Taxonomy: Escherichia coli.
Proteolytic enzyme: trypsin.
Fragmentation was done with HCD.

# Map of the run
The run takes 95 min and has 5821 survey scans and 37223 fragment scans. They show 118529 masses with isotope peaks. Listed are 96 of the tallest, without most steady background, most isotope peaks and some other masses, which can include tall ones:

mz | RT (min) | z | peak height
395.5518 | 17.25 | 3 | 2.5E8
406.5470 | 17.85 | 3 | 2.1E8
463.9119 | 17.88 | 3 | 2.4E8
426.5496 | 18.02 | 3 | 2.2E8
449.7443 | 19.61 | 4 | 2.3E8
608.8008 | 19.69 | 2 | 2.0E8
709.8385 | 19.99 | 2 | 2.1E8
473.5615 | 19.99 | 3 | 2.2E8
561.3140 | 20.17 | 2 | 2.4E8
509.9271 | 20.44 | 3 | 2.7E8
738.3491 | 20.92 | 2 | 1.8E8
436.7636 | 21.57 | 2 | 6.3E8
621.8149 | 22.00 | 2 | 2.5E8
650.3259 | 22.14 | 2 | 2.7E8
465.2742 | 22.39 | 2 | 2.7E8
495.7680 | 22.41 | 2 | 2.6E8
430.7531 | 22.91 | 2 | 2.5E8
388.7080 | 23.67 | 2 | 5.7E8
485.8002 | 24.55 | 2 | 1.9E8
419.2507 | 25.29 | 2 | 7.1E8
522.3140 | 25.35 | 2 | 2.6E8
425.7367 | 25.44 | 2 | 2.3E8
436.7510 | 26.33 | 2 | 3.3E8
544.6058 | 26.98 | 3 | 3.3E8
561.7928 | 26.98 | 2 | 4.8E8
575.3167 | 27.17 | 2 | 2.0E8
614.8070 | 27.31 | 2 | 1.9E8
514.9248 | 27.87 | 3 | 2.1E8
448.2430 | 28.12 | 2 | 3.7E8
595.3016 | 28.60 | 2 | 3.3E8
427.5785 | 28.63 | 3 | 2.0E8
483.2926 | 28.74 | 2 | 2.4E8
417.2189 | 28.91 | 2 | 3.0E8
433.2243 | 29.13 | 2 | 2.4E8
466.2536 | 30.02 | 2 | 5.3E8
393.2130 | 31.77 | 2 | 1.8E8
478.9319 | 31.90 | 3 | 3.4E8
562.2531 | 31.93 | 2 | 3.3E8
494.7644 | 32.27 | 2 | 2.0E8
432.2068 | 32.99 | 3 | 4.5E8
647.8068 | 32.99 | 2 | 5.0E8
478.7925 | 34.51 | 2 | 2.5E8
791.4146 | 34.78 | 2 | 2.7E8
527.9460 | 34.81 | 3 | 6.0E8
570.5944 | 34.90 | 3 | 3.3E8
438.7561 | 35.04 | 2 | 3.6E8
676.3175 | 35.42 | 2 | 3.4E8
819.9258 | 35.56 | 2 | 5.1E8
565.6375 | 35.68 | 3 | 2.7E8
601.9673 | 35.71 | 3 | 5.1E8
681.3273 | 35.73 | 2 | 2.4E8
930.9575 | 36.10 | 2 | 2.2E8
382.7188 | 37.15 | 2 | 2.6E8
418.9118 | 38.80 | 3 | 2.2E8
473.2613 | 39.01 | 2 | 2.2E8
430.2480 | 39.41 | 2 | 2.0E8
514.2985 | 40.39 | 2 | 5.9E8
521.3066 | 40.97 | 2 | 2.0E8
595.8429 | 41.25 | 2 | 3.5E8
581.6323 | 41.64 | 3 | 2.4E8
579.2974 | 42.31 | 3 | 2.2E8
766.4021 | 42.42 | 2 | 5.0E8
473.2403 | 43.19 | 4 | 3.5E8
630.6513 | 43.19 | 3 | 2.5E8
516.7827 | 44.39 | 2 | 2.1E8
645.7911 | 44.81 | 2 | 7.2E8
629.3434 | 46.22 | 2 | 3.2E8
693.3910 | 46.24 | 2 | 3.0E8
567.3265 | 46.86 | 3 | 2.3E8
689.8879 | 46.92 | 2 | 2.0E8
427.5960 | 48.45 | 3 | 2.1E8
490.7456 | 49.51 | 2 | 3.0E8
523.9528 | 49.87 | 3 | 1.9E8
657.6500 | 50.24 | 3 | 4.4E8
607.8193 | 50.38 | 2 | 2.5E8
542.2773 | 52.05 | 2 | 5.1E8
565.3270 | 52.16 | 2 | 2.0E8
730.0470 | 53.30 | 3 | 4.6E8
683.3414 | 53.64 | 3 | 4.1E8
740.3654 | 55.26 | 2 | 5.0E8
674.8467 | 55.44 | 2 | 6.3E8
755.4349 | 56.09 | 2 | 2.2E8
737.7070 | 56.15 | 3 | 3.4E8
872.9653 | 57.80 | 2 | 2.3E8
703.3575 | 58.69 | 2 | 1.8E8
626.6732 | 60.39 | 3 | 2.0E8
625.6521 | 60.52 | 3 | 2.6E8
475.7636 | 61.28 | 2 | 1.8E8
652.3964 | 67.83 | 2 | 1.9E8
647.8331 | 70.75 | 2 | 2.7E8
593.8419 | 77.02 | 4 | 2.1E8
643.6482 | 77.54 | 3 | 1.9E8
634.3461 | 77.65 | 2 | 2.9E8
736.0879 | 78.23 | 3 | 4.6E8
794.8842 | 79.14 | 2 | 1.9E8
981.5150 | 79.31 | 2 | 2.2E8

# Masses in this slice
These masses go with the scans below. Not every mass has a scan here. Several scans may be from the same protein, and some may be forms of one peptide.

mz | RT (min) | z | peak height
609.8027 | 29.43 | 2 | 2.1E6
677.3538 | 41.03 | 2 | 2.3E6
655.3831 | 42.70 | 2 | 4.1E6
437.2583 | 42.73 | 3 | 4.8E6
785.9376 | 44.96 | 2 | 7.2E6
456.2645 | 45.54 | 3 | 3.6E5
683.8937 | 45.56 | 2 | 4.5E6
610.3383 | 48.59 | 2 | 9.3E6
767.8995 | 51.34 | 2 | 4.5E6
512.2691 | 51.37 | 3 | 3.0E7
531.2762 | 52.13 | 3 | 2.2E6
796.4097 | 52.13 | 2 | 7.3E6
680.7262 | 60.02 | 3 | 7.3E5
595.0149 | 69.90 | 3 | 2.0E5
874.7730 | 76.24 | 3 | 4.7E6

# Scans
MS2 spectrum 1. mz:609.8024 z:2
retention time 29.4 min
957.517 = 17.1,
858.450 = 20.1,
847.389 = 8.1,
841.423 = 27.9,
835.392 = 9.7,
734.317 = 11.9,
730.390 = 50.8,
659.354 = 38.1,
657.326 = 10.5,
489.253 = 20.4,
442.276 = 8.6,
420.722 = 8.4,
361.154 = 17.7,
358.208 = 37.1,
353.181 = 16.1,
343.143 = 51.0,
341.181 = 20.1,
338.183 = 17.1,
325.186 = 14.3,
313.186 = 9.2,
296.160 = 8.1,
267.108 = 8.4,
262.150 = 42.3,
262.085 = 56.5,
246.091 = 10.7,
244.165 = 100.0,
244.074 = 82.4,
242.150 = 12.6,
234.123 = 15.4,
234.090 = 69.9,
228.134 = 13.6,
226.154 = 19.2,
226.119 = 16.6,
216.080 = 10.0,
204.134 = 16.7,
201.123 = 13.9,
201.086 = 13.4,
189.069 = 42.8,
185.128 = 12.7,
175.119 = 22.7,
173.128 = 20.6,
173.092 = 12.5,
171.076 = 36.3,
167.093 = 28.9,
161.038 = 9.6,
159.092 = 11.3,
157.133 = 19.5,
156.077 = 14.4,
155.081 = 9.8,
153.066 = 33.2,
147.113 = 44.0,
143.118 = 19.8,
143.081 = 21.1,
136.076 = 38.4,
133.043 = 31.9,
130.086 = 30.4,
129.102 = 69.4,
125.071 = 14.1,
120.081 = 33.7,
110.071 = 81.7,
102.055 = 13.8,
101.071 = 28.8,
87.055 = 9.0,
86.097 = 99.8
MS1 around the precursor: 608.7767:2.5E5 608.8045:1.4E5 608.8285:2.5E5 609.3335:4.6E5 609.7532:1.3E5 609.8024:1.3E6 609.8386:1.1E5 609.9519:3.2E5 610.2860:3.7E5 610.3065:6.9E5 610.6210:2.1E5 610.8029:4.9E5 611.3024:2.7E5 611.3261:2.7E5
Best hit: C(+57.02)TVQAGLMNPK, probability 99%
From: RutC family protein YoaB (yoaB, P0AEB7)
Peaks accounted for:
86.10	immonium L/I
87.06	immonium N
101.07	immonium Q
129.10	y1-H2O
130.09	y1-NH3
133.04	a1
147.11	y1
173.13	internal TV-CO
201.12	internal TV
226.15	y2-H2O
228.13	internal VQ
234.09	a2
242.15	internal AGL
244.07	b2-H2O
244.17	y2
246.09	internal MN
262.09	b2
341.18	y3-NH3
343.14	b3-H2O
358.21	y3
361.15	b3
489.25	y4
659.35	y6
730.39	y7
841.42	y8-NH3
858.45	y8
957.52	y9

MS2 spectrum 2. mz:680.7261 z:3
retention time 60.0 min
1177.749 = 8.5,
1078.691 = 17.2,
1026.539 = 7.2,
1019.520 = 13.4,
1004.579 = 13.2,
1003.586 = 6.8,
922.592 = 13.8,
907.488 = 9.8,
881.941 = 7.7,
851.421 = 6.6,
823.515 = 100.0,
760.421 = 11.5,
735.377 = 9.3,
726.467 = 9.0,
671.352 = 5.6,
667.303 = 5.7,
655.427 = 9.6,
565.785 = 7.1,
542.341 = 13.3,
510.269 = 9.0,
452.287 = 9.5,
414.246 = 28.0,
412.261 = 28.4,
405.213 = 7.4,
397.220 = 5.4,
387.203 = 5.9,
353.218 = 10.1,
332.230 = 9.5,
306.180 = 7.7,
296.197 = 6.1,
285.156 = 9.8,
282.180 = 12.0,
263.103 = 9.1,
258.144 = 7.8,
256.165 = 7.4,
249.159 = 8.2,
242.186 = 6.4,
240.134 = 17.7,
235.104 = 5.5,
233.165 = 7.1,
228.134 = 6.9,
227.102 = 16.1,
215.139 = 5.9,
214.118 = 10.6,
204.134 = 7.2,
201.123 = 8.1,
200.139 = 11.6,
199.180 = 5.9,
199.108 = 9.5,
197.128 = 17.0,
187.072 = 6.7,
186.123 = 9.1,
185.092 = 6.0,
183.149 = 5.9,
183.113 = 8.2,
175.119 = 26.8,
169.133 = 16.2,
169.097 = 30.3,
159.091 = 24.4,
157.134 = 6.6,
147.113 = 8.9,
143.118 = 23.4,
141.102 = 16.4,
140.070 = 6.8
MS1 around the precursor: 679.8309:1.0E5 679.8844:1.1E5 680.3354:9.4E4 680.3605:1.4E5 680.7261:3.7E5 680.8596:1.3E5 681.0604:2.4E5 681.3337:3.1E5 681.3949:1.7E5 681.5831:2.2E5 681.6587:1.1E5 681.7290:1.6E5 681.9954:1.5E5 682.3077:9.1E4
Best hit: EKFDFPVVGVVPAIKPAAR, probability 99%
From: Glutamate racemase (murI, P63633)
Peaks accounted for:
141.10	internal PA-CO
169.10	internal PA
169.13	internal PV-CO
175.12	y1
197.13	internal PV
240.13	b2-H2O
242.19	internal IK
256.17	internal VVG
258.14	b2
263.10	internal FD
282.18	internal PAI
296.20	internal PVV
353.22	internal PVVG
387.20	b3-H2O
397.22	y4-NH3
405.21	b3
412.26	y8++
414.25	y4
452.29	internal PVVGV
510.27	b9++
542.34	y5
655.43	y6
667.30	b5
726.47	y7
823.52	y8
922.59	y9
1019.52	b9
1078.69	y11
1177.75	y12

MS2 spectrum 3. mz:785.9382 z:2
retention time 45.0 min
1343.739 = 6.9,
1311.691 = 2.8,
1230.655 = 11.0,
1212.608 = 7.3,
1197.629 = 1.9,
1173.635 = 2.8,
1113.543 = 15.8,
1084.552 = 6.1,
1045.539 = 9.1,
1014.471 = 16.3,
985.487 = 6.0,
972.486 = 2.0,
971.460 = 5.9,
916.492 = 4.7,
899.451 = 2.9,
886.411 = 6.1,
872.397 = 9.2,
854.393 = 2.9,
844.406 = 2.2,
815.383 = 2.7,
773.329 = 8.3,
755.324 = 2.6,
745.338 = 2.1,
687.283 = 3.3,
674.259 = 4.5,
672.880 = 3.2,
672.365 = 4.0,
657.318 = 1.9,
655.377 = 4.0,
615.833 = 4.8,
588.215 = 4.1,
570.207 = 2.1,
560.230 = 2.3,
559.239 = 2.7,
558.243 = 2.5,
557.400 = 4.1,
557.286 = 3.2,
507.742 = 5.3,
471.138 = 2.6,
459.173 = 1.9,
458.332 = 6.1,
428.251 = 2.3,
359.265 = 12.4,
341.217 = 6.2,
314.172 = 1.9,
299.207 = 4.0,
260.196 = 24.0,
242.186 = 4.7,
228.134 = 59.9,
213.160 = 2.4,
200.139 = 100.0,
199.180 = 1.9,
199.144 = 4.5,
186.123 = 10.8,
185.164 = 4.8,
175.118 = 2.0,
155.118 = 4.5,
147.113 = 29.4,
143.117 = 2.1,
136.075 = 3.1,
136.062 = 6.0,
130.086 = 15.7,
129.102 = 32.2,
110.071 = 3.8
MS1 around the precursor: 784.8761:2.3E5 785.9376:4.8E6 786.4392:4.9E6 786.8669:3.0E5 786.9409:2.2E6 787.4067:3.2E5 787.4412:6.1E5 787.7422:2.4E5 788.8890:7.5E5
Best hit: (+57.02)-GLIGKEEDDVVVIK, probability 70% or anything else, probability 30%
From: Transcription elongation factor GreA (greA, P0A6W7), if the peptide is right
Peaks accounted for:
129.10	y1-H2O
130.09	y1-NH3
147.11	y1
185.16	internal VI-CO
186.12	internal GK
199.14	internal VV
200.14	a2
213.16	internal VI
228.13	b2
242.19	y2-H2O
260.20	y2
299.21	internal IGK
314.17	internal DVV
341.22	b3
359.27	y3
428.25	internal IGKE
458.33	y4
459.17	internal EDDV
507.74	b9++
557.40	y5
615.83	y11++
655.38	b6
899.45	b8
916.49	y8
1014.47	b9
1045.54	y9
1113.54	b10
1173.64	y10
1212.61	b11
1230.66	y11
1343.74	y12

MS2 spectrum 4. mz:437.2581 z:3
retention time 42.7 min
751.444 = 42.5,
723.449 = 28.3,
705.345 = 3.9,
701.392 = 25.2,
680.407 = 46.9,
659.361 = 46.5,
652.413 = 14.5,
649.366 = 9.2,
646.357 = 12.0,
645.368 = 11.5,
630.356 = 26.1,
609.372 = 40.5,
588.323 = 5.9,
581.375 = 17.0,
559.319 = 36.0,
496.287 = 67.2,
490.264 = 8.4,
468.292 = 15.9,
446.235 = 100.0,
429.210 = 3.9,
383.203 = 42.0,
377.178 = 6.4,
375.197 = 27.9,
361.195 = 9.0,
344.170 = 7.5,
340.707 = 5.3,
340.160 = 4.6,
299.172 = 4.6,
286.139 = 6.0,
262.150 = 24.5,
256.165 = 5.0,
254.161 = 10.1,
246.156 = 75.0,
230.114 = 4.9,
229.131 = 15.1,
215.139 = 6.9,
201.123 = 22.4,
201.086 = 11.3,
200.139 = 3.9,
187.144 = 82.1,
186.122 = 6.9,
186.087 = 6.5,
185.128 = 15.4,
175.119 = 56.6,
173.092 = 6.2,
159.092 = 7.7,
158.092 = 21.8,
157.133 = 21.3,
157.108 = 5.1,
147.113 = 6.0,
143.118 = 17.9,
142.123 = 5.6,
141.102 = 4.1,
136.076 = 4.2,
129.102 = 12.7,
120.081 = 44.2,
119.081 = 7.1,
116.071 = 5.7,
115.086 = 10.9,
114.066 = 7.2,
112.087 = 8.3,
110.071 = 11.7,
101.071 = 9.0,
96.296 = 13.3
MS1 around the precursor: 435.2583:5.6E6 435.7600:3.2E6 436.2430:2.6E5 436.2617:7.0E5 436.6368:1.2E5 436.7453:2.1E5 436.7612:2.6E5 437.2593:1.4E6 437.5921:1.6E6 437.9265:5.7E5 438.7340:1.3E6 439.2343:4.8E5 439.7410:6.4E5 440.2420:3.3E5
Best hit: RPEIIAAIAEAR, probability 99%
From: Transcription elongation factor GreA (greA, P0A6W7)
Peaks accounted for:
112.09	immonium R-NH3
157.11	y1-H2O
157.13	internal IA-CO
158.09	y1-NH3
173.09	internal AE-CO
175.12	y1
185.13	internal IA
201.09	internal AE
229.13	y2-NH3
246.16	y2
254.16	b2
256.17	internal IAA
340.71	b6++
375.20	y3
383.20	b3
429.21	y4-NH3
446.24	y4
468.29	a4
496.29	b4
559.32	y5
581.38	a5
609.37	b5
630.36	y6
652.41	a6
680.41	b6
701.39	y7
723.45	a7
751.44	b7

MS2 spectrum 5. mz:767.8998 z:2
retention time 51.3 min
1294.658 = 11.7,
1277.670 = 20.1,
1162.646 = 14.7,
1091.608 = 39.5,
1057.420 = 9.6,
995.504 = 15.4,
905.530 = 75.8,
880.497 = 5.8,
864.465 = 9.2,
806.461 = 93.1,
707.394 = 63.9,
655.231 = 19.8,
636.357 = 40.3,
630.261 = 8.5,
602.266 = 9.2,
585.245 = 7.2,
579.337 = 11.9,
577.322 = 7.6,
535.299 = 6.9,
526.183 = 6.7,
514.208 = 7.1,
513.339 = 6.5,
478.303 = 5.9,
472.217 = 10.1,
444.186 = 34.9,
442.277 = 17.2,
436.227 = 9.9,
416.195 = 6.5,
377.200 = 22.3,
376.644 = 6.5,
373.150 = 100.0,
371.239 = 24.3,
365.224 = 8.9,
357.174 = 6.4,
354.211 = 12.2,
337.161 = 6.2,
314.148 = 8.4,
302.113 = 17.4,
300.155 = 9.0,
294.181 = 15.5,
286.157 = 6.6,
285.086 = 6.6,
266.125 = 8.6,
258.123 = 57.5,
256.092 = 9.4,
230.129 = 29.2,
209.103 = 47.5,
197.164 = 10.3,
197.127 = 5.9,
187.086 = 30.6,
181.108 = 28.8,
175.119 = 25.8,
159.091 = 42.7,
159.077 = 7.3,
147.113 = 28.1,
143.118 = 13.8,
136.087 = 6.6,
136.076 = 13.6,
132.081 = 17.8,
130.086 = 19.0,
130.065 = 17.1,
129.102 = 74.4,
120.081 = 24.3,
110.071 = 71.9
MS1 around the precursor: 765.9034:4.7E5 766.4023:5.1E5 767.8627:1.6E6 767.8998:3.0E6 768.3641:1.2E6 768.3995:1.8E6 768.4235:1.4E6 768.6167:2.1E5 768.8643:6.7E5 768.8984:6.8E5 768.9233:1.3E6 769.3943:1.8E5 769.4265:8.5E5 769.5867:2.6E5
Best hit: AWDAWVVAGHAPVR, probability 99%
From: RutC family protein YoaB (yoaB, P0AEB7)
Peaks accounted for:
110.07	immonium H
159.09	immonium W
175.12	y1
197.13	internal PV
230.13	a2
258.12	b2
266.13	internal AGH
302.11	internal WD
337.16	internal AGHA
354.21	y3-NH3
371.24	y3
373.15	b3
416.20	a4
442.28	y4
444.19	b4
472.22	internal DAWV
579.34	y5
630.26	b5
636.36	y6
707.39	y7
806.46	y8
905.53	y9
1091.61	y10
1162.65	y11
1277.67	y12
Likely co-fragmented peptide: HASDDEPFSALAFK, charge 2, m/z 767.86; its peaks: y1 147.11, b2 209.10, y2 294.18, y4 478.30, b6 655.23, y8 880.50, b10 1057.42

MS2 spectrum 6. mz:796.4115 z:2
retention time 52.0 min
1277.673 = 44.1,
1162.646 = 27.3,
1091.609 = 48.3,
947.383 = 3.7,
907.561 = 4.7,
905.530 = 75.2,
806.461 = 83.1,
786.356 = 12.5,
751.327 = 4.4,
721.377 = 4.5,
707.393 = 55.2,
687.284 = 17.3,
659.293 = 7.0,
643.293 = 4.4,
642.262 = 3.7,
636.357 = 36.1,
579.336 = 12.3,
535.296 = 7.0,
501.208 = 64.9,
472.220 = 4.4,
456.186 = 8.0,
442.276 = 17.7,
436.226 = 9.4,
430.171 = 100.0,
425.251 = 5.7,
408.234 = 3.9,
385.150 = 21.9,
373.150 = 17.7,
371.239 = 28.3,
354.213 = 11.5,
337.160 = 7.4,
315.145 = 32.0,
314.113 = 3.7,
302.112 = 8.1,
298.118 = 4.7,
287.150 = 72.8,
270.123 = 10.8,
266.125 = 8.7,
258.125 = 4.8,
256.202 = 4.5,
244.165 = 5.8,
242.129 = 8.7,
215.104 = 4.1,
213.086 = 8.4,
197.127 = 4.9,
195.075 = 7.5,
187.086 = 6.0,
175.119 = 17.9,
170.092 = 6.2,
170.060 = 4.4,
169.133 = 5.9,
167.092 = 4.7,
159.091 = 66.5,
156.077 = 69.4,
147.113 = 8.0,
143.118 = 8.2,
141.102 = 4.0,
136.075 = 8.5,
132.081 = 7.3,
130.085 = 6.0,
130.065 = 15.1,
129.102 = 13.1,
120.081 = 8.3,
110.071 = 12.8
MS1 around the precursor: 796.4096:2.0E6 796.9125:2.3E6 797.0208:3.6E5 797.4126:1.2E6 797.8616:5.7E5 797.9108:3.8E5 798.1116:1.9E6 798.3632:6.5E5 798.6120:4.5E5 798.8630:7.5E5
Relative to scan 5, this peptide measures about 57.02 Da heavier. Recurring here: that scan's y5, y6, y7, y8, y9, y10, y11 and y12. Moved by the same mass: that scan's b2 to 315.15, b3 to 430.17, b4 to 501.21, b5 to 687.28.
Best hit: (+57.02)-AWDAWVVAGHAPVR, probability 70% or anything else, probability 30%
From: RutC family protein YoaB (yoaB, P0AEB7), if the peptide is right
Peaks accounted for:
110.07	immonium H
159.09	immonium W
169.13	internal PV-CO
175.12	y1
197.13	internal PV
258.13	internal AW
266.13	internal AGH
287.15	a2
302.11	internal WD
315.15	b2
337.16	internal AGHA
354.21	y3-NH3
371.24	y3
373.15	internal WDA
425.25	y4-NH3
430.17	b3
442.28	y4
472.22	internal DAWV
501.21	b4
579.34	y5
636.36	y6
659.29	a5
687.28	b5
707.39	y7
786.36	b6
806.46	y8
905.53	y9
1091.61	y10
1162.65	y11
1277.67	y12

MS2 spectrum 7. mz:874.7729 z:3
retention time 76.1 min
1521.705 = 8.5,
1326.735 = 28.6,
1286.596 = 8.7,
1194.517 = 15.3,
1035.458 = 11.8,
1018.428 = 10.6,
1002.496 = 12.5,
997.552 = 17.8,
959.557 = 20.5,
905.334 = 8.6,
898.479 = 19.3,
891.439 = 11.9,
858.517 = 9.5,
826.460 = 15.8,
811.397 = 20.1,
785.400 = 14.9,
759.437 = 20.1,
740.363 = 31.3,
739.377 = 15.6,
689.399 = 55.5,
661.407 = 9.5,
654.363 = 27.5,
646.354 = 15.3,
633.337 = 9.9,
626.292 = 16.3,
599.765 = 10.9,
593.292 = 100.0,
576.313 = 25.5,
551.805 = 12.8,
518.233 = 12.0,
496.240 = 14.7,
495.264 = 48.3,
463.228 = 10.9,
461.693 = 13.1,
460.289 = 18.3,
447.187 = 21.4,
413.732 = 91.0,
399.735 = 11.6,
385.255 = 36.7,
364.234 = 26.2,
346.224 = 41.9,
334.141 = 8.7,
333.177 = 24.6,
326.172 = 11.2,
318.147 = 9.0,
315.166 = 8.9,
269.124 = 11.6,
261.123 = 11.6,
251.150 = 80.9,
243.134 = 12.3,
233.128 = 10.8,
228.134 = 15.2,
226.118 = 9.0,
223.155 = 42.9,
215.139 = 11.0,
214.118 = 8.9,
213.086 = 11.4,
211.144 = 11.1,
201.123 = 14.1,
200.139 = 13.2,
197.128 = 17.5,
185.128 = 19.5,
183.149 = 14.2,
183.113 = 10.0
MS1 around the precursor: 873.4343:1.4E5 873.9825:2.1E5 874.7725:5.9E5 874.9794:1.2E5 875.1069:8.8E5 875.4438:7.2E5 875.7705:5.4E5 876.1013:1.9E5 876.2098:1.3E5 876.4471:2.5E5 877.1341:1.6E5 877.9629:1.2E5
Best hit: HLLPDLHYIYAFDNVAFPYGEK, probability 99%
From: Glutamate racemase (murI, P63633)
Peaks accounted for:
183.15	internal LP-CO
211.14	internal LP
213.09	internal PD
214.12	internal NV
223.16	a2
233.13	internal PY-CO
251.15	b2
261.12	internal PY
315.17	y3-H2O
318.15	internal PYG
326.17	internal LPD
333.18	y3
334.14	internal AFD
346.22	b3-H2O
364.23	b3
413.73	b7++
447.19	internal PYGE
463.23	internal PDLH
495.26	b8++
496.24	y4
551.81	b9++
576.31	b5
593.29	y5
626.29	internal PDLHY
633.34	b10++
661.41	a6
689.40	b6
739.38	internal PDLHYI
740.36	y6
811.40	y7
826.46	b7
1286.60	y11

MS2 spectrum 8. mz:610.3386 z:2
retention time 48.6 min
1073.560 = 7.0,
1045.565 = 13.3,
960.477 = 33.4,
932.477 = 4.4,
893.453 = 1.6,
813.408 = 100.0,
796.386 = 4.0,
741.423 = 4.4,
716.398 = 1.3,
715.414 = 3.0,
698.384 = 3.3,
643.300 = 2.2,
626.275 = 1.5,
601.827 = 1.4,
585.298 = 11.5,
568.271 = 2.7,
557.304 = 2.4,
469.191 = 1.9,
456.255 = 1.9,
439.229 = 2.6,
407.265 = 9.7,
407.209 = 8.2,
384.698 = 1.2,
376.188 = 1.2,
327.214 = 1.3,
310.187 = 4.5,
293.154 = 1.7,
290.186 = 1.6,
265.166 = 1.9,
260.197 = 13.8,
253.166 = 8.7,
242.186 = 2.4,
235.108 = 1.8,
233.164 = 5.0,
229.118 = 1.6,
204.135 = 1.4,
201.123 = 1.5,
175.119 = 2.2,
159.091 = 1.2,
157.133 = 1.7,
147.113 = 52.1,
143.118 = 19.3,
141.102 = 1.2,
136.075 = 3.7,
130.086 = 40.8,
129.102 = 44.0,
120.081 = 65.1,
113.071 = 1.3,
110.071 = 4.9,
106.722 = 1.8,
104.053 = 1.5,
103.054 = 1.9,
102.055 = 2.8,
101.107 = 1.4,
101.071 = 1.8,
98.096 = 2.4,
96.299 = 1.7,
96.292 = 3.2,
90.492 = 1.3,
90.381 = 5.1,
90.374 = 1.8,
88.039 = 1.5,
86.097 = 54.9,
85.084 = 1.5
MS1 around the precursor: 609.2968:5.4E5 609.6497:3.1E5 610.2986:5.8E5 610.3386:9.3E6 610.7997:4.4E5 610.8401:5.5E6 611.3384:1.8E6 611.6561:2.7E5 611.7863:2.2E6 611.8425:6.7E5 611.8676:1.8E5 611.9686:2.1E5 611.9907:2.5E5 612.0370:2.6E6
Best hit: (+57.02)-LREELDFLK, probability 70% or anything else, probability 30%
From: Transcription elongation factor GreA (greA, P0A6W7), if the peptide is right
Peaks accounted for:
86.10	immonium L/I
88.04	immonium D
101.11	immonium K
102.06	immonium E
120.08	immonium F
129.10	y1-H2O
130.09	y1-NH3
143.12	a1
147.11	y1
201.12	internal LD-CO
229.12	internal LD
242.19	y2-H2O
260.20	y2
293.15	b4++
310.19	b2-NH3
327.21	b2
376.19	internal LDF
407.21	b6++
407.27	y3
439.23	b3-NH3
456.26	b3
557.30	a4
568.27	b4-NH3
585.30	b4
601.83	p-NH3++
698.38	b5
796.39	b6-NH3
813.41	b6
893.45	y7
932.48	a7
960.48	b7
1045.57	a8
1073.56	b8

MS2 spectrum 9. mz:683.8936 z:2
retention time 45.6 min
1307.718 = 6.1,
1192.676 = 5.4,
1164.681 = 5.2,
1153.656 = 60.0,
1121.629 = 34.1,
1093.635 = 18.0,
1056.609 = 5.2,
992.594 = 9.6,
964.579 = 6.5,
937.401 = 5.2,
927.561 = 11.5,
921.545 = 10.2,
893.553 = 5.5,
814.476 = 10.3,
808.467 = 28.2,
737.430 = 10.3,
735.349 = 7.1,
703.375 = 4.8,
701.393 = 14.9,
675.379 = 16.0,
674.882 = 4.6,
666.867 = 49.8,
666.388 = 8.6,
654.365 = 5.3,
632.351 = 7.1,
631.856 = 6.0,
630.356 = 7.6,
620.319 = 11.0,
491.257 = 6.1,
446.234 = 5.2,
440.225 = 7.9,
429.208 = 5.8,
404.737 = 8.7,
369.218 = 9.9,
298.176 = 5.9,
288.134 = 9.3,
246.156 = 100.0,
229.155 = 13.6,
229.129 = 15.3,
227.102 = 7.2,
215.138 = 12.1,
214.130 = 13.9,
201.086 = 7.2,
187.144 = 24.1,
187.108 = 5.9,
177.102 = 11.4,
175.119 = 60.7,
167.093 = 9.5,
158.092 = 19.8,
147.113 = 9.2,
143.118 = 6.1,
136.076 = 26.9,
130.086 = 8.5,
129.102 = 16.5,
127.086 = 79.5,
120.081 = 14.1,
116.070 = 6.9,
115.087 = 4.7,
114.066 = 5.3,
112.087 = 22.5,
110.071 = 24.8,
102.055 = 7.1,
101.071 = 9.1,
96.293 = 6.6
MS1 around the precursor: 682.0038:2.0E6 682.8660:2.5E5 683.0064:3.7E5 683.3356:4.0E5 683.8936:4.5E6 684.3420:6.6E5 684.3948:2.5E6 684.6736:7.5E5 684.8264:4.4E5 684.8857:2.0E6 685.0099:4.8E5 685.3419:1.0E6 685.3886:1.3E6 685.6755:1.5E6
Relative to scan 4, this peptide measures about 57.02 Da heavier. Recurring here: that scan's y1, y2, y4, y6 and y7. Moved by the same mass, divided by the ion's charge: that scan's b3 to 440.23, b5 to 666.39, b6 to 737.43, b6++ to 369.22, b7 to 808.47.
Best hit: (+57.02)-RPEIIAAIAEAR, probability 85% or anything else, probability 15%
From: Transcription elongation factor GreA (greA, P0A6W7)
Peaks accounted for:
102.06	immonium E
112.09	immonium R-NH3
158.09	y1-NH3
175.12	y1
201.09	internal AE
214.13	b1
227.10	internal PE
229.13	y2-NH3
246.16	y2
369.22	b6++
404.74	b7++
429.21	y4-NH3
440.23	b3
446.23	y4
630.36	y6
666.39	b5
674.88	p-H2O++
675.38	p-NH3++
701.39	y7
737.43	b6
808.47	b7
814.48	y8
893.55	a8
921.55	b8
927.56	y9
992.59	b9
1056.61	y10
1093.64	a10
1121.63	b10
1153.66	y11
1192.68	b11

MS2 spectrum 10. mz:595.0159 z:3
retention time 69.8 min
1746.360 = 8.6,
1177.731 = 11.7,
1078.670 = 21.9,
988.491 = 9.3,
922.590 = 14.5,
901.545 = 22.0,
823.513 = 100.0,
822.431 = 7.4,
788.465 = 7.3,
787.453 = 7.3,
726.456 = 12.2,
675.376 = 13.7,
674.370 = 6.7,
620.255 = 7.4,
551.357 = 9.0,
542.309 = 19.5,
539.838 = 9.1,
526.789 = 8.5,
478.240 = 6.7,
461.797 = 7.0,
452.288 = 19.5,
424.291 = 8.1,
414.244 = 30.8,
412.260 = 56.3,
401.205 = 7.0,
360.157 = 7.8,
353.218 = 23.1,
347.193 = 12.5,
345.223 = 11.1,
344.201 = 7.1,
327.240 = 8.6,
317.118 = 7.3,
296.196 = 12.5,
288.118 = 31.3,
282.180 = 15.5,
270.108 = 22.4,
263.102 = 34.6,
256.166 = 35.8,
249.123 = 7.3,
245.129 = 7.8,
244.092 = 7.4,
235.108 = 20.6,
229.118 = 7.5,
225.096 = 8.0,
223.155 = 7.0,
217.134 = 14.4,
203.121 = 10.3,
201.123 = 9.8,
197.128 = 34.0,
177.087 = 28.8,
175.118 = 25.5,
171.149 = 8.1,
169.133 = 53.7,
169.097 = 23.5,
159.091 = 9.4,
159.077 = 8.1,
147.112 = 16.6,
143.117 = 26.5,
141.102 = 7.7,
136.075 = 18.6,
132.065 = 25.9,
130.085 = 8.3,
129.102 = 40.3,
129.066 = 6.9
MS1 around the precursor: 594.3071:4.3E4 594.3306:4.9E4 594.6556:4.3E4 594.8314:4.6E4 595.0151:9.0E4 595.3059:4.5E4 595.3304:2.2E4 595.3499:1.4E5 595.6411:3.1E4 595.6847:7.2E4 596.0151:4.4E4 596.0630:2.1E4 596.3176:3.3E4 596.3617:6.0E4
Compared with scan 2, the neutral mass is about 257.13 Da lighter. Recurring here: that scan's y1, y4, y7, y8, y8++, y9, y11 and y12.
Best hit: FDFPVVGVVPAIKPAAR, probability 99%
From: Glutamate racemase (murI, P63633)
Peaks accounted for:
175.12	y1
235.11	a2
256.17	internal VVG
263.10	b2
282.18	internal PAI
296.20	internal PVV
353.22	internal PVVG
360.16	internal DFP
412.26	y8++
414.24	y4
452.29	internal PVVGV
461.80	y9++
539.84	y11++
551.36	internal PVVGVV
726.46	y7
823.51	y8
922.59	y9
1078.67	y11
1177.73	y12

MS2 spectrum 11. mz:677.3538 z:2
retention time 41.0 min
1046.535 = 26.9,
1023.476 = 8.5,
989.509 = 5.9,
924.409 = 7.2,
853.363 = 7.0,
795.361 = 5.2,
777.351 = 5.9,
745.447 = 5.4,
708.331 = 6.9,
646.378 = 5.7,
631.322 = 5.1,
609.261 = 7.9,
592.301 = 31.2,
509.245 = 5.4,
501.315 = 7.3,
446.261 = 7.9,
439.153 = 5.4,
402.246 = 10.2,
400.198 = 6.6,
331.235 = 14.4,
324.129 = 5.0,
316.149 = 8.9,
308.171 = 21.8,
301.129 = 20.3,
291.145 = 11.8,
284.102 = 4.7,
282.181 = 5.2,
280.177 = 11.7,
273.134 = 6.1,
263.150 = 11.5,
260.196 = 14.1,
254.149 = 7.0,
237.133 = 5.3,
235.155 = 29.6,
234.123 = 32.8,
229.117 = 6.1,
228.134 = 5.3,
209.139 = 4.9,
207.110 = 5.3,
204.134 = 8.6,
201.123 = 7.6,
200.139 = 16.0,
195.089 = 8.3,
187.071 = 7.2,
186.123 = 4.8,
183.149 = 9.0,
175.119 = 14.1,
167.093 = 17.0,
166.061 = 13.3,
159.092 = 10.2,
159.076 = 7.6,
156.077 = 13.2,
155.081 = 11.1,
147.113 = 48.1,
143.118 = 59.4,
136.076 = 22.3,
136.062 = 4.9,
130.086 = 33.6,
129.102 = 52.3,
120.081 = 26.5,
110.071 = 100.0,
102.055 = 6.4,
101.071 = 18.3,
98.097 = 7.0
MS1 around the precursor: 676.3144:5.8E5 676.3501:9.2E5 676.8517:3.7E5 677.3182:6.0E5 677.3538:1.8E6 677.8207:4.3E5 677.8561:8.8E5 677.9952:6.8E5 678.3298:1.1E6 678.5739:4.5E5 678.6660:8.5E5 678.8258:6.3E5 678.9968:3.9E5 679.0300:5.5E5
Best hit: (+57.02)-LHGEDVSLDALK, probability 80% or anything else, probability 20%
From: Glutamate racemase (murI, P63633), if the peptide is right
Peaks accounted for:
102.06	immonium E
110.07	immonium H
129.10	y1-H2O
130.09	y1-NH3
143.12	a1
147.11	y1
159.08	internal GE-CO
167.09	internal HG-CO
187.07	internal GE
195.09	internal HG
201.12	internal SL
229.12	internal LD
260.20	y2
280.18	a2
308.17	b2
316.15	internal SLD
324.13	internal HGE
331.24	y3
439.15	internal HGED
446.26	y4
592.30	y11++
609.26	b5
646.38	y6
708.33	b6
745.45	y7
777.35	b7-H2O
795.36	b7
989.51	y9
1023.48	b9
1046.54	y10

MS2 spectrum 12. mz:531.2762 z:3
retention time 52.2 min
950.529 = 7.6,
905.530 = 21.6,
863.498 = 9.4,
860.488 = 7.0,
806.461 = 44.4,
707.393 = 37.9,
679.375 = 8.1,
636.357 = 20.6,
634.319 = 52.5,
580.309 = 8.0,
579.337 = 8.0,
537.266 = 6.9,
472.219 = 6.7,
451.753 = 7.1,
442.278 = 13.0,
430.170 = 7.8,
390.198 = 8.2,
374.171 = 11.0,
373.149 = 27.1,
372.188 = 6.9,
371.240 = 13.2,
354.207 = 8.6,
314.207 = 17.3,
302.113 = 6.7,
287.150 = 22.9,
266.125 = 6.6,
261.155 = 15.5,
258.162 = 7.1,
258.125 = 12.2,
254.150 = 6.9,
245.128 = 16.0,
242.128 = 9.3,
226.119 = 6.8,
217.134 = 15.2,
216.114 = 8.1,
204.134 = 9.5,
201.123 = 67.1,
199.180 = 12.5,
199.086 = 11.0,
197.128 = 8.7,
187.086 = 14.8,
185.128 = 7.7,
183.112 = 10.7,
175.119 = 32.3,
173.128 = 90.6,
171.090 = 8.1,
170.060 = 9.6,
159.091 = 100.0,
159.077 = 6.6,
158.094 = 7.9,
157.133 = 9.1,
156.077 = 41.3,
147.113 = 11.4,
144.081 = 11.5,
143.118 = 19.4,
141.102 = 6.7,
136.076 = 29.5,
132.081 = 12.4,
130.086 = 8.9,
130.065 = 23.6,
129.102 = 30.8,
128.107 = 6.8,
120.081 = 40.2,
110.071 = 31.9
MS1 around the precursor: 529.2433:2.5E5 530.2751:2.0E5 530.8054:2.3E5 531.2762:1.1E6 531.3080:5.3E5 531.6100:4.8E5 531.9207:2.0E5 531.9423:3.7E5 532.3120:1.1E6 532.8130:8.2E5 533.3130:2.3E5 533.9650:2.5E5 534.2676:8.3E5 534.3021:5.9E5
Best hit: (+57.02)-AWDAWVVAGHAPVR, probability 30% or AWD(+57.02)AWVVAGHAPVR, probability 20% or anything else, probability 50%
Localization is not certain.
From: RutC family protein YoaB (yoaB, P0AEB7), if the peptide is right
Peaks accounted for (first sequence):
110.07	immonium H
158.09	y1-NH3
159.09	immonium W
175.12	y1
266.13	internal AGH
287.15	a2
371.24	y3
373.15	internal WDA
430.17	b3
442.28	y4
472.22	internal DAWV
579.34	y5
636.36	y6
707.39	y7
806.46	y8
905.53	y9

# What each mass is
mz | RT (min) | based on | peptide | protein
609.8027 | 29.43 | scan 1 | C(+57.02)TVQAGLMNPK | yoaB
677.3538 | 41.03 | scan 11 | (+57.02)-LHGEDVSLDALK (uncertain) | murI, if the peptide is right
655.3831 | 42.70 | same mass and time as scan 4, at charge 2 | RPEIIAAIAEAR | greA
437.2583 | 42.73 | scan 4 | RPEIIAAIAEAR | greA
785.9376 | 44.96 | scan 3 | (+57.02)-GLIGKEEDDVVVIK (uncertain) | greA, if the peptide is right
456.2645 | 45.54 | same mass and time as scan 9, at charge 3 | (+57.02)-RPEIIAAIAEAR | greA
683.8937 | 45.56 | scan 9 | (+57.02)-RPEIIAAIAEAR | greA
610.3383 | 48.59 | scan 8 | (+57.02)-LREELDFLK (uncertain) | greA, if the peptide is right
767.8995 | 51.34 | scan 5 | AWDAWVVAGHAPVR | yoaB
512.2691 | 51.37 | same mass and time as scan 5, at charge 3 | AWDAWVVAGHAPVR | yoaB
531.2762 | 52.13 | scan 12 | (+57.02)-AWDAWVVAGHAPVR (only a guess) | yoaB, if the peptide is right
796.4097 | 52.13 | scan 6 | (+57.02)-AWDAWVVAGHAPVR (uncertain) | yoaB, if the peptide is right
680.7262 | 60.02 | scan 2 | EKFDFPVVGVVPAIKPAAR | murI
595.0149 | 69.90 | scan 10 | FDFPVVGVVPAIKPAAR | murI
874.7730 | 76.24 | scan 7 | HLLPDLHYIYAFDNVAFPYGEK | murI

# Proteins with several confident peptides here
- Scans 1 and 5: 2 peptides of RutC family protein YoaB (yoaB, P0AEB7). These scans cover residues 79-103 of its 114 residues. Scans 6 and 12 may belong here too.
- Scans 2, 7 and 10: 3 peptides of Glutamate racemase (murI, P63633). These scans cover residues 42-63 and 105-123 of its 285 residues. Scan 11 may belong here too.